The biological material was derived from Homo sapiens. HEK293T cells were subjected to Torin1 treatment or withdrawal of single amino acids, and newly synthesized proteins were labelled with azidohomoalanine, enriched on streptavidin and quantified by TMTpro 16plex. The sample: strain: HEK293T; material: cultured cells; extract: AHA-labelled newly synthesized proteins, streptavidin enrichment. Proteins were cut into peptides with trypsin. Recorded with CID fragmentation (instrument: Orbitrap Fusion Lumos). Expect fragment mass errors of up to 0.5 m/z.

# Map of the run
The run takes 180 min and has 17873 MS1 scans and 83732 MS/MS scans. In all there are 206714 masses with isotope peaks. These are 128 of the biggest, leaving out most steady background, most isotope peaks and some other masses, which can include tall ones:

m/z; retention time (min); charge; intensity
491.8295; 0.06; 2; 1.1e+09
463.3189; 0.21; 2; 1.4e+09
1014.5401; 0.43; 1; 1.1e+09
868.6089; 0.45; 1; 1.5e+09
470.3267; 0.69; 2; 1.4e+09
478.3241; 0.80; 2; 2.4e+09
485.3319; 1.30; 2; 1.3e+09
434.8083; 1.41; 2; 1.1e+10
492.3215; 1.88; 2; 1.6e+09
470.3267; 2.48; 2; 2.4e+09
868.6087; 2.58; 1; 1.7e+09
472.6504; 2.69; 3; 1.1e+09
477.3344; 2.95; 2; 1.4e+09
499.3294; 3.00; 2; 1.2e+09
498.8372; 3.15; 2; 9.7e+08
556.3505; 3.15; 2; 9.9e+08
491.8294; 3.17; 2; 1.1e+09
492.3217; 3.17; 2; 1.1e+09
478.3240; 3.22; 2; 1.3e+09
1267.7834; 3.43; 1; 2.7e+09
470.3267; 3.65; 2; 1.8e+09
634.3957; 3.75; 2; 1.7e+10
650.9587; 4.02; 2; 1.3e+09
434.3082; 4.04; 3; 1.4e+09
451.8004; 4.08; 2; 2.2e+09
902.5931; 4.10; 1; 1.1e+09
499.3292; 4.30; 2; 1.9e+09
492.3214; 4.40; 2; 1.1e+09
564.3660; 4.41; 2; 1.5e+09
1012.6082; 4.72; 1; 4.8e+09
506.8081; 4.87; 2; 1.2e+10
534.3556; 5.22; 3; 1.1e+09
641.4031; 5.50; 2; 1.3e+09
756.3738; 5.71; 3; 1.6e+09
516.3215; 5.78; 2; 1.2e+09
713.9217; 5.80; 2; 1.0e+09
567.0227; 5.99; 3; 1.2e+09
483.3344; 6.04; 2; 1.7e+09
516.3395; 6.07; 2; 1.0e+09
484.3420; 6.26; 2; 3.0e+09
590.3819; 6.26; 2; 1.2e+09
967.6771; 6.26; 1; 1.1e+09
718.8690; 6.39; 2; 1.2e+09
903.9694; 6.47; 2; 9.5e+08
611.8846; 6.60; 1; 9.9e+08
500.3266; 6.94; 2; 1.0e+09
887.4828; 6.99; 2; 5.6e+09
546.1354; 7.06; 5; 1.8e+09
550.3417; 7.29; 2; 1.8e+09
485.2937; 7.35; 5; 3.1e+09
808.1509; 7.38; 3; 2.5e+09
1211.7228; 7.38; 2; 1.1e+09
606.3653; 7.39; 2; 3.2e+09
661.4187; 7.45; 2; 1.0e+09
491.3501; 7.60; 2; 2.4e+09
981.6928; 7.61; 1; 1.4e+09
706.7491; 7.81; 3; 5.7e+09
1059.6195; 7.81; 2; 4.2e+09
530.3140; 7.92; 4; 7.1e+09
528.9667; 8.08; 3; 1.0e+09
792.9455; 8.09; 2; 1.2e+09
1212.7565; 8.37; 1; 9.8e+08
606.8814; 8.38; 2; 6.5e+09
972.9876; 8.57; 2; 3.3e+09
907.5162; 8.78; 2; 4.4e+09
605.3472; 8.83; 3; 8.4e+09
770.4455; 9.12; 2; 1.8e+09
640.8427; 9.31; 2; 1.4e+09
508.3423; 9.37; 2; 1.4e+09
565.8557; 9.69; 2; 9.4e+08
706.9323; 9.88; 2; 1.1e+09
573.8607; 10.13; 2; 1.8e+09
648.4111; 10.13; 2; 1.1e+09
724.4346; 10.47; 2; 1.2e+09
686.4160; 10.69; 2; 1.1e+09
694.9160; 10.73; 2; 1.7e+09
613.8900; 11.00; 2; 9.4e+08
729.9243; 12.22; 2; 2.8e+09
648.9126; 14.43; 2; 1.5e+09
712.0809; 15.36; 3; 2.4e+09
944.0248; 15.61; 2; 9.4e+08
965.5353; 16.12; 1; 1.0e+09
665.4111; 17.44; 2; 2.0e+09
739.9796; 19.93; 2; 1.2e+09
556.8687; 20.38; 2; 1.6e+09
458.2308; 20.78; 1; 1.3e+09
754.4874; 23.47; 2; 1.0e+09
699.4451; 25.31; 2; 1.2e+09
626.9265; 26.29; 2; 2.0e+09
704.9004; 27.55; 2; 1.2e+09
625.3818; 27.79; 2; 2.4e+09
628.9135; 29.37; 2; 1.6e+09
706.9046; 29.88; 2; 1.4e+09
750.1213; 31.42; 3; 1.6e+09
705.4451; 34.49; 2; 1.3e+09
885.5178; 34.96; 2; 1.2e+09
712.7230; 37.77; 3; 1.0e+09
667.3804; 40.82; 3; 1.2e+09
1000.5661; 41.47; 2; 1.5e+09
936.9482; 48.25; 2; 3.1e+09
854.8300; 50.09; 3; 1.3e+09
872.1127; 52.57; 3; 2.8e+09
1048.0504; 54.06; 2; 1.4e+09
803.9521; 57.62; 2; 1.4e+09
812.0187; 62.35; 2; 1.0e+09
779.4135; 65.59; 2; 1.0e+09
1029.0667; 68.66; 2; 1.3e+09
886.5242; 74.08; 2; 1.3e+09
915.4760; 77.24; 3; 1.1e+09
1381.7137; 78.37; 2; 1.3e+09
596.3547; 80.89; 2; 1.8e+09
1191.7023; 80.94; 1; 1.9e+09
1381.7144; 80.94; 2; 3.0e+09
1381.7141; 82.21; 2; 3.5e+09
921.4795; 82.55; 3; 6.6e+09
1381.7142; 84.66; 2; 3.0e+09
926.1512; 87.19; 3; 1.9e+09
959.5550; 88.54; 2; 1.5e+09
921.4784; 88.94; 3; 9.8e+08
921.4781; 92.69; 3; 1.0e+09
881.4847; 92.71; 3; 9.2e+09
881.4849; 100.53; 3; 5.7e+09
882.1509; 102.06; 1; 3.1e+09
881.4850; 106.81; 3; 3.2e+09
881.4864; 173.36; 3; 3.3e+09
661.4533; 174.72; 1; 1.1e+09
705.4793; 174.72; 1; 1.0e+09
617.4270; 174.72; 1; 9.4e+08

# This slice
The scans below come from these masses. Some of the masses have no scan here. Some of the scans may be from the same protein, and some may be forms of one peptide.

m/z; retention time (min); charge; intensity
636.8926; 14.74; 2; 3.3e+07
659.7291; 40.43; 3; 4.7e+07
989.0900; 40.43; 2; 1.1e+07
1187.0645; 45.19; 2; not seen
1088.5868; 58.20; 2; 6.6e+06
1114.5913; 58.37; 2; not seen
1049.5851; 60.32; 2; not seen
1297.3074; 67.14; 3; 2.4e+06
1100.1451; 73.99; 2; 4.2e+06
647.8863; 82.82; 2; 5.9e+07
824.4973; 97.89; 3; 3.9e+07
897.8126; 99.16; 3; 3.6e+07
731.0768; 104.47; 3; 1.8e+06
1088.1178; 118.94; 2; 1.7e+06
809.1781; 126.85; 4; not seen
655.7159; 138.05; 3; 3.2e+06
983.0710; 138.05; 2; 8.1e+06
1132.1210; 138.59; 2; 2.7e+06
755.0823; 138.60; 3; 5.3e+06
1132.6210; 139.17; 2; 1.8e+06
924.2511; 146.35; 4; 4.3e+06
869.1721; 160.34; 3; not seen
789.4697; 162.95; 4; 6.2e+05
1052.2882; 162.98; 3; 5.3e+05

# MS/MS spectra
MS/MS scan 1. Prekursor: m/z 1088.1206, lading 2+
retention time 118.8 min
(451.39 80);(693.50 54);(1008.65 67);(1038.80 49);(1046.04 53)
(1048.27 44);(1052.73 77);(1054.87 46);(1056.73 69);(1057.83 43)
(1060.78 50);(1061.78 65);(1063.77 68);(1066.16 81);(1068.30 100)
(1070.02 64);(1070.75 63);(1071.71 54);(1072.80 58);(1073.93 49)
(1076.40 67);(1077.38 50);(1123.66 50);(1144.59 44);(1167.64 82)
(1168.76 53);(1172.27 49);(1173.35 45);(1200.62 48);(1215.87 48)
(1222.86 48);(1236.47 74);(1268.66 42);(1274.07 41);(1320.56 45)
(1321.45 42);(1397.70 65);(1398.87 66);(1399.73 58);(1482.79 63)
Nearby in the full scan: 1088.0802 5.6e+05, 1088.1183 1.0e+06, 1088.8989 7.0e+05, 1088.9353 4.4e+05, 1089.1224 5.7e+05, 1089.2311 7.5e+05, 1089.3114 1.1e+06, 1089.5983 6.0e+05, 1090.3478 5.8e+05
Explained peaks: y1 +K[+304.2071] at 451.39, y3 +LE at 693.50, y6 +SID at 1008.65, y7 +D at 1123.66, b6 at 1052.73, b7 +D at 1167.64, b10 +SID at 1482.79, b7 iso1 at 1168.76
Peptide call: [+304.2071]-LNLMYIDSIDLEK[+304.2071]
How sure: high
Protein: CTP synthase 2 (CTPS2, Q9NRF8)

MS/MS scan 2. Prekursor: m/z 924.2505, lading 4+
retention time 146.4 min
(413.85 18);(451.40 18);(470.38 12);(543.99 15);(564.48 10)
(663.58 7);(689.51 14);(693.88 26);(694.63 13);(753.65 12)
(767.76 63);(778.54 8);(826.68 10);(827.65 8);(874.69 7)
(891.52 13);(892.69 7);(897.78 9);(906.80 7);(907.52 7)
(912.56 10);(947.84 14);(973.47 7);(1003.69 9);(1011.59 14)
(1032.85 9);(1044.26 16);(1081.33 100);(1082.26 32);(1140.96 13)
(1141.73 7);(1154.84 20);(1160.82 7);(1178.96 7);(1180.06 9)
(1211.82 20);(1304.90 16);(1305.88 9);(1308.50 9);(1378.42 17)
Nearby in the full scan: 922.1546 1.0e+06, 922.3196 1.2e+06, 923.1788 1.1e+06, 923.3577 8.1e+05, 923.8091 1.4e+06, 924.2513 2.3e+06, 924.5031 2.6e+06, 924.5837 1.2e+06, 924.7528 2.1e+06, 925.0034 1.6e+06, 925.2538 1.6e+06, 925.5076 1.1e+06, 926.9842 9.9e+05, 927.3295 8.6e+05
Explained peaks: y1 +K[+304.2071] at 451.40, y2 +I at 564.48, y3 +V at 663.58, y4 +D at 778.54, y5 +L at 891.52, y13(2+) at 947.84, y15(2+) +GI at 1032.85, y16(2+) +P at 1081.33, y17(2+) +F at 1154.84, y18(2+) +N at 1211.82, y19(2+) +W at 1304.90, y20(2+) +F at 1378.42, b4 at 689.51, b5 +H at 826.68, b5(2+) at 413.85, b6(2+) +I at 470.38, b7(2+) +F at 543.99, b9(2+) +WN at 693.88, b10(2+) +F at 767.76, b23(3+) at 1011.59, b24(3+) +V at 1044.26, y5 iso1 at 892.69
Peptide call: [+304.2071]-EAALHIFWNFPGIFGNQQQHYLDVIK[+304.2071]
How sure: very high
Protein: Importin-5 (IPO5, O00410)

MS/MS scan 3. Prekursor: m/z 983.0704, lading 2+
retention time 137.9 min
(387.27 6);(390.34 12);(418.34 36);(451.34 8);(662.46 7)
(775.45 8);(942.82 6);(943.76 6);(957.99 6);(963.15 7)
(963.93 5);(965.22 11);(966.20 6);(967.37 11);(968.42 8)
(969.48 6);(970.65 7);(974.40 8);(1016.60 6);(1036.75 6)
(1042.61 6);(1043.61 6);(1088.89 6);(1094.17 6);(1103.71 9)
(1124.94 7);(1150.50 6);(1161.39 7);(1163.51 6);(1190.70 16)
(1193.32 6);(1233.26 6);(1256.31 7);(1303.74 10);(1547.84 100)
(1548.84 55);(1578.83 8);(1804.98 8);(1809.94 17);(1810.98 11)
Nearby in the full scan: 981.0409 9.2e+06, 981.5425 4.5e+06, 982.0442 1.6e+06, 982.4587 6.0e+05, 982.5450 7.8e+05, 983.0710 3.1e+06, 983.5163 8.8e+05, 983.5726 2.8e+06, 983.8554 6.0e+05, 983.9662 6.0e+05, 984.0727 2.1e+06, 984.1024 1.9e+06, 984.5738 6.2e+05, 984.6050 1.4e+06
Explained peaks: y3 +VLR at 387.27, y9 at 1016.60, y10 +S at 1103.71, y11 +S at 1190.70, y12 +L at 1303.74, y14 +PF at 1547.84, b1 +[+304.2071]-L at 418.34, b3 +PF at 662.46, b4 +L at 775.45, b7 +SSS at 1036.75, b12 at 1578.83, a1 at 390.34, parent-H2O(2+) at 974.40, y14 iso1 at 1548.84
Peptide call: [+304.2071]-LPFLSSSNLSLDVLR
How sure: very high
Protein: Proteasome maturation protein (POMP, Q9Y244)

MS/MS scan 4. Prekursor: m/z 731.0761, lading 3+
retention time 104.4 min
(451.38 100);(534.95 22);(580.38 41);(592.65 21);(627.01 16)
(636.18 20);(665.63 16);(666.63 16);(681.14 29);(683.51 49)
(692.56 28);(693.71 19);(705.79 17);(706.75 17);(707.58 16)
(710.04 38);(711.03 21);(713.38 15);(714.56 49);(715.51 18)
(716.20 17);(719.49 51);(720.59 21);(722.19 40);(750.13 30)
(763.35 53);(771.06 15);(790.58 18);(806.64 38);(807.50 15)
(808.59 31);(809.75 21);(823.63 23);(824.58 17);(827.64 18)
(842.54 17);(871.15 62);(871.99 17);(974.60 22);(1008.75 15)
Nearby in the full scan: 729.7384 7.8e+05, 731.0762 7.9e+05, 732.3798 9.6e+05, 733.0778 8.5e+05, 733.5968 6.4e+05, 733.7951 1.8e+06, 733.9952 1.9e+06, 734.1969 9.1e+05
Explained peaks: y1 +K[+304.2071] at 451.38, y2 +E at 580.38, y4 +DL at 808.59, y6 +SI at 1008.75, b6(2+) at 534.95, b7(2+) +D at 592.65, b8(2+) +S at 636.18, b9(2+) +I at 692.56, b10(2+) +D at 750.13, b11(2+) +L at 806.64, b12(2+) +E at 871.15, y4-H2O at 790.58, b8-H2O(2+) at 627.01, b9-H2O(2+) at 683.51, y4 iso1 at 809.75
Peptide call: [+304.2071]-LNLM[+15.9949]YIDSIDLEK[+304.2071]
How sure: high
Protein: CTP synthase 2 (CTPS2, Q9NRF8)

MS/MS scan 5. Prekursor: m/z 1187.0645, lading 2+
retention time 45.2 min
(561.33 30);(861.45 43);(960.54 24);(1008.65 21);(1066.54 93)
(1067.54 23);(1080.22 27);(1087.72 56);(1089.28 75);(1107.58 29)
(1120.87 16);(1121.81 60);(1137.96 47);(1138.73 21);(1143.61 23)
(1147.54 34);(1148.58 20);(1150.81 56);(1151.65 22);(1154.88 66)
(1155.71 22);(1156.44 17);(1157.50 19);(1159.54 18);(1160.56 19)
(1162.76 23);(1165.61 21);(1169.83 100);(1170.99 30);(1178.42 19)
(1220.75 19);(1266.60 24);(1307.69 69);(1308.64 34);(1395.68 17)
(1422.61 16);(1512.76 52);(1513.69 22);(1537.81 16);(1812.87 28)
Explained peaks: y5 at 561.33, y8 +GQD at 861.45, y9 +V at 960.54, y10 +F at 1107.58, y12 +LS at 1307.69, y13 +D at 1422.61, b6 at 1066.54, b8 +LS at 1266.60, b10 +FV at 1512.76, b13 +GQD at 1812.87, b7-NH3 at 1162.76, b9-H2O at 1395.68, parent-H2O(2+) at 1178.42, b6 iso1 at 1067.54, y12 iso1 at 1308.64, b10 iso1 at 1513.69
Peptide call: [+304.2071]-QFEQNDLSFVGQDVDGDR
How sure: high
Protein: CTP synthase 2 (CTPS2, Q9NRF8)

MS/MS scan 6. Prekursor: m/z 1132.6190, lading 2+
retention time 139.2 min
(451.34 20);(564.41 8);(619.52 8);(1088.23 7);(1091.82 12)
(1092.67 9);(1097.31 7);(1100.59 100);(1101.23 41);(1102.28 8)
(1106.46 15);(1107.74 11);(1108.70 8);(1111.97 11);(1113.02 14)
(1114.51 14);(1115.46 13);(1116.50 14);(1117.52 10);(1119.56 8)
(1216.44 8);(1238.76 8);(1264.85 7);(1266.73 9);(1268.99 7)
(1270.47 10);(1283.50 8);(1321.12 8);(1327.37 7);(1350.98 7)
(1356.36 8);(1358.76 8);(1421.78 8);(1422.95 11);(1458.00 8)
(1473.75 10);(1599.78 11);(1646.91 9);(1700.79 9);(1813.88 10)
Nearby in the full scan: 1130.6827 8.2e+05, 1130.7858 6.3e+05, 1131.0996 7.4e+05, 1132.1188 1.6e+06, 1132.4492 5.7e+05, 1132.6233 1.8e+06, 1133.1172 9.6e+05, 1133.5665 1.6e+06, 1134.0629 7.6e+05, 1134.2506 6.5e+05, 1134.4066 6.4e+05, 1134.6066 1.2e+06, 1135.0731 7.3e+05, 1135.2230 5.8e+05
Explained peaks: y1 +K[+304.2071] at 451.34, y2 +L at 564.41, y9 at 1350.98, y10 +A at 1421.78, b10 at 1473.75, y12-H2O at 1646.91, b7-H2O at 1097.31
Peptide call: [+304.2071]-FM[+15.9949]QDASDVMQLLLK[+304.2071] via the M+1 peak
How sure: moderate
Competing matches: [+304.2071]-FM[+15.9949]QDASDVMQ[+0.9840]LLLK[+304.2071] (very low)
A deamidated peptide is hard to tell from a heavier isotope of the unmodified one.
Protein: Importin-5 (IPO5, O00410), if the peptide is right

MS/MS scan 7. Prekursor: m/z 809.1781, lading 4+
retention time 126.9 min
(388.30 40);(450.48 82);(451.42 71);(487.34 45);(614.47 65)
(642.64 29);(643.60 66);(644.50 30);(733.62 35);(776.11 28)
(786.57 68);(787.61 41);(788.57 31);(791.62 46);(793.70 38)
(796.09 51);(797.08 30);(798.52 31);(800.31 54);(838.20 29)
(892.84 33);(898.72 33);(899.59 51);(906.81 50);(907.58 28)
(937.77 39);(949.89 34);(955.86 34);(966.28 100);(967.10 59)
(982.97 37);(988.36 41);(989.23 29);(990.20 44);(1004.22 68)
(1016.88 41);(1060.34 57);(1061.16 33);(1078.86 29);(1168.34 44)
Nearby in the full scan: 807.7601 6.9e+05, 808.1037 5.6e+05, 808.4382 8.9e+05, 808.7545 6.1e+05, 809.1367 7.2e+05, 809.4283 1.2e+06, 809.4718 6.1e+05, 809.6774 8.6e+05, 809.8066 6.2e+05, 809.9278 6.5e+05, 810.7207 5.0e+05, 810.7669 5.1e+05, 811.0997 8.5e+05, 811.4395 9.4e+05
Explained peaks: y3 +VNR at 388.30, y4 +V at 487.34, y18(2+) at 966.28, y19(2+) +T at 1016.88, y20(2+) +S at 1060.34, y22(2+) +SE at 1168.34, b5 at 786.57, b6 +I at 899.59, b5 iso1 at 787.61
Peptide call: [+304.2071]-IDGPVISESTPIAETIMASSNESLVVNR
How sure: high
Protein: Lamina-associated polypeptide 2, isoforms beta/gamma (TMPO, P42167)

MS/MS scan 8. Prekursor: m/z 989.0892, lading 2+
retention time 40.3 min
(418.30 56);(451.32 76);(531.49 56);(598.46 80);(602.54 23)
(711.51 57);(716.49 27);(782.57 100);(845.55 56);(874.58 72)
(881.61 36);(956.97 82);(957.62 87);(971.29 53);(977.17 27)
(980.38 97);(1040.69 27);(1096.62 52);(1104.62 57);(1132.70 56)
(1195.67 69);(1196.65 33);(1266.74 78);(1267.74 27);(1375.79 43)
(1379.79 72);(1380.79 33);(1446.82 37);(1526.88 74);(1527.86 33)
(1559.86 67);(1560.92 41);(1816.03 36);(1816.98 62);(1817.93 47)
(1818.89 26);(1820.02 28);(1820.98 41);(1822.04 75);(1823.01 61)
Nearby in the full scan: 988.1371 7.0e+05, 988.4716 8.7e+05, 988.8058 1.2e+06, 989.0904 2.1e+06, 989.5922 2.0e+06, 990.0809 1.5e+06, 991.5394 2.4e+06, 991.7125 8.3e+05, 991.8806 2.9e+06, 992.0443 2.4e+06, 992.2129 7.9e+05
Explained peaks: y1 +K[+304.2071] at 451.32, y2 +F at 598.46, y3 +L at 711.51, y4 +A at 782.57, y5 +V at 881.61, y7 +HN at 1132.70, y9 +NE at 1375.79, y10 +A at 1446.82, y11 +L at 1559.86, b1 +[+304.2071]-I at 418.30, b2 +L at 531.49, b3 +A at 602.54, b4 +N at 716.49, b5 +E at 845.55, b7 +HN at 1096.62, b8 +V at 1195.67, b9 +A at 1266.74, b10 +L at 1379.79, b11 +F at 1526.88, parent-H2O(2+) at 980.38, b8 iso1 at 1196.65, b9 iso1 at 1267.74, b10 iso1 at 1380.79, b11 iso1 at 1527.86, y11 iso1 at 1560.92
Peptide call: [+304.2071]-ILANEHNVALFK[+304.2071]
How sure: very high
Protein: Importin-5 (IPO5, O00410)

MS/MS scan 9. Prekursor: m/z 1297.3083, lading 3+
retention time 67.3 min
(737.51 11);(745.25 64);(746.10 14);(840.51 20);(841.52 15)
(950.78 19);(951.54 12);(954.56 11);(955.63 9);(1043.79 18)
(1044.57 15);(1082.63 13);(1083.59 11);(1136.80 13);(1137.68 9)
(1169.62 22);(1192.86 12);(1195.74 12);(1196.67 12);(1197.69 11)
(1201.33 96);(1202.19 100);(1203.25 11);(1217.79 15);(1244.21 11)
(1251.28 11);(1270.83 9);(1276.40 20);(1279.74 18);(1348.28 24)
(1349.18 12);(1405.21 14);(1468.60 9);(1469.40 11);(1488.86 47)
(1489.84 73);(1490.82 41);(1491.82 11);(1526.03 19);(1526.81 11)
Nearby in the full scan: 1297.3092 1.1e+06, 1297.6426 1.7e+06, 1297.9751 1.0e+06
Explained peaks: y4 at 840.51, y5 +N at 954.56, y6 +Q at 1082.63, y7 +I at 1195.74, y10 +PPV at 1488.86, y10(2+) at 745.25, b1 +[+304.2071]-K[+304.2071] at 737.51, b10(2+) at 950.78, b12(2+) +GE at 1043.79, b13(2+) +W at 1136.80, b14(2+) +E at 1201.33, b19(2+) at 1468.60
Peptide call: [+304.2071]-K[+304.2071]PEDWDEEM[+15.9949]DGEWEPPVIQNPEYK[+304.2071] via the M+1 peak
How sure: low
Competing matches: [+304.2071]-K[+304.2071]PEDWDEEM[+15.9949]DGEWEPPVIQ[+0.9840]NPEYK[+304.2071] (very low)
A deamidated peptide is hard to tell from a heavier isotope of the unmodified one.
Protein: Calreticulin (CALR, P27797), if the peptide is right

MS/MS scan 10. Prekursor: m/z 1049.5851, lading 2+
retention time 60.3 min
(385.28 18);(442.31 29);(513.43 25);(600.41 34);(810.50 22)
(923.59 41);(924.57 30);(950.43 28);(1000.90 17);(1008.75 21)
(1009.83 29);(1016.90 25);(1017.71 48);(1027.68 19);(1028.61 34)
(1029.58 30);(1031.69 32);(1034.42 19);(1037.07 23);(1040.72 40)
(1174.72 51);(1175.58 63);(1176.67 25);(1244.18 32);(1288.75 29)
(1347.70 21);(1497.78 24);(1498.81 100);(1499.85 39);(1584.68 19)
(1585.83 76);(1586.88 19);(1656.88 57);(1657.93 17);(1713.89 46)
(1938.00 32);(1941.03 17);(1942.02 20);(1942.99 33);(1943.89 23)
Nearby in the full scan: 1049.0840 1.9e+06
Explained peaks: y3 +IPR at 385.28, y10 at 1174.72, y13 +PIL at 1497.78, b1 +[+304.2071]-H at 442.31, b2 +A at 513.43, b3 +S at 600.41, b5 +PI at 810.50, b6 +L at 923.59, b6 iso1 at 924.57
Peptide call: [+304.2071]-HASPILPITEFSDIPR via the M+1 peak
How sure: high
Protein: Lamina-associated polypeptide 2, isoforms beta/gamma (TMPO, P42167)

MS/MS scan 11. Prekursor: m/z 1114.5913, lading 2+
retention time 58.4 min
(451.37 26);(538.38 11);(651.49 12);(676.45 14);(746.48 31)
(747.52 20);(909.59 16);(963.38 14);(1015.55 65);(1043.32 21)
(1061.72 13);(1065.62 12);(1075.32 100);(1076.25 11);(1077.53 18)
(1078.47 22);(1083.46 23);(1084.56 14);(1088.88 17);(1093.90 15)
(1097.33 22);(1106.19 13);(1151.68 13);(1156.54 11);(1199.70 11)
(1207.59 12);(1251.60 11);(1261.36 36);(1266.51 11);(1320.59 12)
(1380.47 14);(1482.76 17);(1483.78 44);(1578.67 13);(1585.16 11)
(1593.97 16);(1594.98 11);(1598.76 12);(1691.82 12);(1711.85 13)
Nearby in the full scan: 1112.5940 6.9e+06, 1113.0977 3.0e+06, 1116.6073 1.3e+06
Explained peaks: y1 +K[+304.2071] at 451.37, y2 +S at 538.38, y3 +L at 651.49, y5 +EE at 909.59, y7 +EI at 1151.68, y10 +SED at 1482.76, b4 at 746.48, b7 +SED at 1077.53
Peptide call: [+304.2071]-NVLDSEDEIEELSK[+304.2071]
How sure: very high
Protein: Chitinase domain-containing protein 1 (CHID1, Q9BWS9)

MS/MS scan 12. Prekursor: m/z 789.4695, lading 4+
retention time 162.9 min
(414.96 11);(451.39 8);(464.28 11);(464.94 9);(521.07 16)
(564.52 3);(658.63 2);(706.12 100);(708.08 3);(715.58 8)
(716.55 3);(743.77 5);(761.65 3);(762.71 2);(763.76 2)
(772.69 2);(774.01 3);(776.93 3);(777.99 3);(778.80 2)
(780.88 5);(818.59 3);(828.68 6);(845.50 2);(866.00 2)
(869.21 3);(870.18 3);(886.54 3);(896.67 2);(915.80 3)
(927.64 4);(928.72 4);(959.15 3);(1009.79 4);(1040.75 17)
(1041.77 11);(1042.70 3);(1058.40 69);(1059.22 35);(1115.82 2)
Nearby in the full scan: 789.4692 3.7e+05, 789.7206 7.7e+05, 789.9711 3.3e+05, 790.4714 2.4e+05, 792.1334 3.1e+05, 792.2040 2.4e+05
Explained peaks: y1 +K[+304.2071] at 451.39, y17(2+) at 1058.40, y17(3+) at 706.12, b4 at 715.58, b5 +L at 828.68, b5(2+) at 414.96, b6 +V at 927.64, b6(2+) at 464.28, b7 +I at 1040.75, b7(2+) at 521.07, b4 iso1 at 716.55, b7 iso1 at 1041.77
Peptide call: [+304.2071]-LLALLVIPPAITPGTDQLGMFTHK[+304.2071]
How sure: high
Protein: Chitinase domain-containing protein 1 (CHID1, Q9BWS9)

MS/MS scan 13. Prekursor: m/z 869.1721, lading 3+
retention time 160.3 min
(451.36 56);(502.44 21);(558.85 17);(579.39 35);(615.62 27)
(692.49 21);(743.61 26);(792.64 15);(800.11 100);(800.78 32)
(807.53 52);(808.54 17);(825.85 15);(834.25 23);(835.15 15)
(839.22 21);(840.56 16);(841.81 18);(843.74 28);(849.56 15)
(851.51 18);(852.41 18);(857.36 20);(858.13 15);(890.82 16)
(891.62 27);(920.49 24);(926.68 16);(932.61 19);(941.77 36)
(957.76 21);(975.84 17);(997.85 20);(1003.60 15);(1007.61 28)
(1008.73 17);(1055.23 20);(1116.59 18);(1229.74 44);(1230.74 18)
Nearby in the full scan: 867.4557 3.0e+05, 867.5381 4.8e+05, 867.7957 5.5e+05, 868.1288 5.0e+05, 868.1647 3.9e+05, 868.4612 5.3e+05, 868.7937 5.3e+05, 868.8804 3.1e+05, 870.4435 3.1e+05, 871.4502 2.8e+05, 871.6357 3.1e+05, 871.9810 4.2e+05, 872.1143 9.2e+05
Explained peaks: y1 +K[+304.2071] at 451.36, y2 +Q at 579.39, y3 +L at 692.49, y4 +D at 807.53, y5 +I at 920.49, y6 +S at 1007.61, b5 at 932.61, b6 +A at 1003.60, b7 +L at 1116.59, b8 +I at 1229.74, b8(2+) at 615.62, b10(2+) +QQ at 743.61, b11(2+) +L at 800.11, b12(2+) +S at 843.74, b14(2+) +ID at 957.76, y4 iso1 at 808.54, y6 iso1 at 1008.73, b8 iso1 at 1230.74
Peptide call: [+304.2071]-EQELQALIQQLSIDLQK[+304.2071]
How sure: very high
Protein: Golgin subfamily A member 1 (GOLGA1, Q92805)

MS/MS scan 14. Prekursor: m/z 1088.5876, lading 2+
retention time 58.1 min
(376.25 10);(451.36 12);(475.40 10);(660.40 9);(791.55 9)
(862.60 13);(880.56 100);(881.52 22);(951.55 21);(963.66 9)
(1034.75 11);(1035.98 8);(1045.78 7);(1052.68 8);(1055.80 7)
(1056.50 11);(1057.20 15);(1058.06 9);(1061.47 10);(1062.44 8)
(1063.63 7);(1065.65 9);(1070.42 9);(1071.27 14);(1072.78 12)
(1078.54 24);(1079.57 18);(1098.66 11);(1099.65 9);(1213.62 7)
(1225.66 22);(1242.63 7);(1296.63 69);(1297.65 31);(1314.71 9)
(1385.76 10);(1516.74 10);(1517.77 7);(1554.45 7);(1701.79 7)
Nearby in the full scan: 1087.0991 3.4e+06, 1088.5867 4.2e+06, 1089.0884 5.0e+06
Explained peaks: y1 +K[+304.2071] at 451.36, y5 at 880.56, y6 +A at 951.55, y7 +F at 1098.66, y8 +D at 1213.62, y9 +T at 1314.71, y10 +A at 1385.76, y11 +M at 1516.74, y13 +GQ at 1701.79, b1 +[+304.2071]-A at 376.25, b2 +V at 475.40, b4 +GQ at 660.40, b5 +M at 791.55, b6 +A at 862.60, b7 +T at 963.66, b8 +D at 1078.54, b9 +F at 1225.66, b10 +A at 1296.63, b8-NH3 at 1061.47, y5 iso1 at 881.52, y7 iso1 at 1099.65, b10 iso1 at 1297.65, y11 iso1 at 1517.77
Peptide call: [+304.2071]-AVGQMATDFAPGFQK[+304.2071]
How sure: very high
Protein: Importin-5 (IPO5, O00410)

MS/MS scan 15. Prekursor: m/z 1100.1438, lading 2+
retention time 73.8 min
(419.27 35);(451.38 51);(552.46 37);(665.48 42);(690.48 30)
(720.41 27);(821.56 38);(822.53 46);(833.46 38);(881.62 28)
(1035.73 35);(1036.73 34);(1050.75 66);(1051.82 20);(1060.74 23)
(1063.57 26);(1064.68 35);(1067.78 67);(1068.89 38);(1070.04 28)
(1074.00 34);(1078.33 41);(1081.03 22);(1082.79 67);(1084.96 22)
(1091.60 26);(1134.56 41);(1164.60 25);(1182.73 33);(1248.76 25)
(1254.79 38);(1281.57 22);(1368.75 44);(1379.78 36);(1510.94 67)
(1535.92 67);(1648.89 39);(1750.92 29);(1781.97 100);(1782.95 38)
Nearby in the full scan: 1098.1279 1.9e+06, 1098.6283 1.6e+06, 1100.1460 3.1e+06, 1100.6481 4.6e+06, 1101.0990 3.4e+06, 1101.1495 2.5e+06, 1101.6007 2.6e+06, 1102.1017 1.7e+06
Explained peaks: y1 +K[+304.2071] at 451.38, y2 +T at 552.46, y3 +I at 665.48, y5 +GV at 821.56, y7 +TL at 1035.73, b1 +[+304.2071]-N at 419.27, b4 +PSS at 690.48, b7 +PLY at 1063.57, b8 +T at 1164.60, b9-NH3 at 1248.76
Peptide call: [+304.2071]-NPSSPLYTTLGVITK[+304.2071]
How sure: very high
Protein: Ribosome biogenesis protein NSA2 homolog (NSA2, O95478)

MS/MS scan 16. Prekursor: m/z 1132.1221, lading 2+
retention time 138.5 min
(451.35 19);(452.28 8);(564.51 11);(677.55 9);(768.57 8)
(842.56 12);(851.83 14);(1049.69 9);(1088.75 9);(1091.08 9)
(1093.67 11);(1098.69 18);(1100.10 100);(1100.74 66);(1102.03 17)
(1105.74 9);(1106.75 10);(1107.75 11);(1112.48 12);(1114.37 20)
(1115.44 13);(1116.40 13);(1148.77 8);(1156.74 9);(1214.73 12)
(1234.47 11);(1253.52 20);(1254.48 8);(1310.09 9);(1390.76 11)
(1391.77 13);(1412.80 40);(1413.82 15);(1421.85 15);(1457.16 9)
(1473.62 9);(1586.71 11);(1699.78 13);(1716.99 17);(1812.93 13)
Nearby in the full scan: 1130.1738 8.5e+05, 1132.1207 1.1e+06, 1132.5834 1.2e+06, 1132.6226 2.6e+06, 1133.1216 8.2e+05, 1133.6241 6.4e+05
Explained peaks: y1 +K[+304.2071] at 451.35, y2 +L at 564.51, y3 +L at 677.55, y6 +MQL at 1049.69, y7 +V at 1148.77, y10 +ASD at 1421.85, b4 at 842.56, b8 at 1214.73, b10 +MQ at 1473.62, b11 +L at 1586.71, b12 +L at 1699.78, b13 +L at 1812.93
Peptide call: [+304.2071]-FM[+15.9949]QDASDVMQLLLK[+304.2071]
How sure: very high
Protein: Importin-5 (IPO5, O00410)

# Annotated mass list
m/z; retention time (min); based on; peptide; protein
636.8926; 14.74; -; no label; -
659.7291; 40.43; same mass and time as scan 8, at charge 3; [+304.2071]-ILANEHNVALFK[+304.2071]; IPO5
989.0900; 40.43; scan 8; [+304.2071]-ILANEHNVALFK[+304.2071]; IPO5
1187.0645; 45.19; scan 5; [+304.2071]-QFEQNDLSFVGQDVDGDR; CTPS2
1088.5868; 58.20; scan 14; [+304.2071]-AVGQMATDFAPGFQK[+304.2071]; IPO5
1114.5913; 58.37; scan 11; [+304.2071]-NVLDSEDEIEELSK[+304.2071]; CHID1
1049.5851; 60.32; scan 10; [+304.2071]-HASPILPITEFSDIPR via the M+1 peak; TMPO
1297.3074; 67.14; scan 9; [+304.2071]-K[+304.2071]PEDWDEEM[+15.9949]DGEWEPPVIQNPEYK[+304.2071] via the M+1 peak (uncertain); CALR, if the peptide is right
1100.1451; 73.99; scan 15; [+304.2071]-NPSSPLYTTLGVITK[+304.2071]; NSA2
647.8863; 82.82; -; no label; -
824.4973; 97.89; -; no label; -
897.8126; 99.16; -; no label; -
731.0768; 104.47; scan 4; [+304.2071]-LNLM[+15.9949]YIDSIDLEK[+304.2071]; CTPS2
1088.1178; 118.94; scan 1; [+304.2071]-LNLMYIDSIDLEK[+304.2071]; CTPS2
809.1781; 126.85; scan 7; [+304.2071]-IDGPVISESTPIAETIMASSNESLVVNR; TMPO
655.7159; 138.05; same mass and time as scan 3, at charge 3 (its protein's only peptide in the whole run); [+304.2071]-LPFLSSSNLSLDVLR; POMP (rests on one peptide)
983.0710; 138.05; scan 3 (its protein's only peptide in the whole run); [+304.2071]-LPFLSSSNLSLDVLR; POMP (rests on one peptide)
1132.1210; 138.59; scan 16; [+304.2071]-FM[+15.9949]QDASDVMQLLLK[+304.2071]; IPO5
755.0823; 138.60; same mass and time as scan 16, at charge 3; [+304.2071]-FM[+15.9949]QDASDVMQLLLK[+304.2071]; IPO5
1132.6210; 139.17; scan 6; [+304.2071]-FM[+15.9949]QDASDVMQLLLK[+304.2071] via the M+1 peak (uncertain); IPO5, if the peptide is right
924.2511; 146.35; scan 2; [+304.2071]-EAALHIFWNFPGIFGNQQQHYLDVIK[+304.2071]; IPO5
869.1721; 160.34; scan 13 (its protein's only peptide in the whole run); [+304.2071]-EQELQALIQQLSIDLQK[+304.2071]; GOLGA1 (rests on one peptide)
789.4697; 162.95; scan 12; [+304.2071]-LLALLVIPPAITPGTDQLGMFTHK[+304.2071]; CHID1
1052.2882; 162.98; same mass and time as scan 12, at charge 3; [+304.2071]-LLALLVIPPAITPGTDQLGMFTHK[+304.2071]; CHID1

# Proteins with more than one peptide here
- Scans 1, 4 and 5: 2 peptides of CTP synthase 2 (CTPS2, Q9NRF8). These scans cover residues 332-344 and 491-508 of its 586 residues.
- Scans 2, 8, 14 and 16: 4 peptides of Importin-5 (IPO5, O00410). These scans cover residues 149-174, 201-212, 422-436 and 573-586 of its 1097 residues. Scan 6 may belong here too.
- Scans 7 and 10: 2 peptides of Lamina-associated polypeptide 2, isoforms beta/gamma (TMPO, P42167). These scans cover residues 270-297 and 304-319 of its 454 residues.
- Scans 11 and 12: 2 peptides of Chitinase domain-containing protein 1 (CHID1, Q9BWS9). These scans cover residues 162-175 and 221-244 of its 393 residues.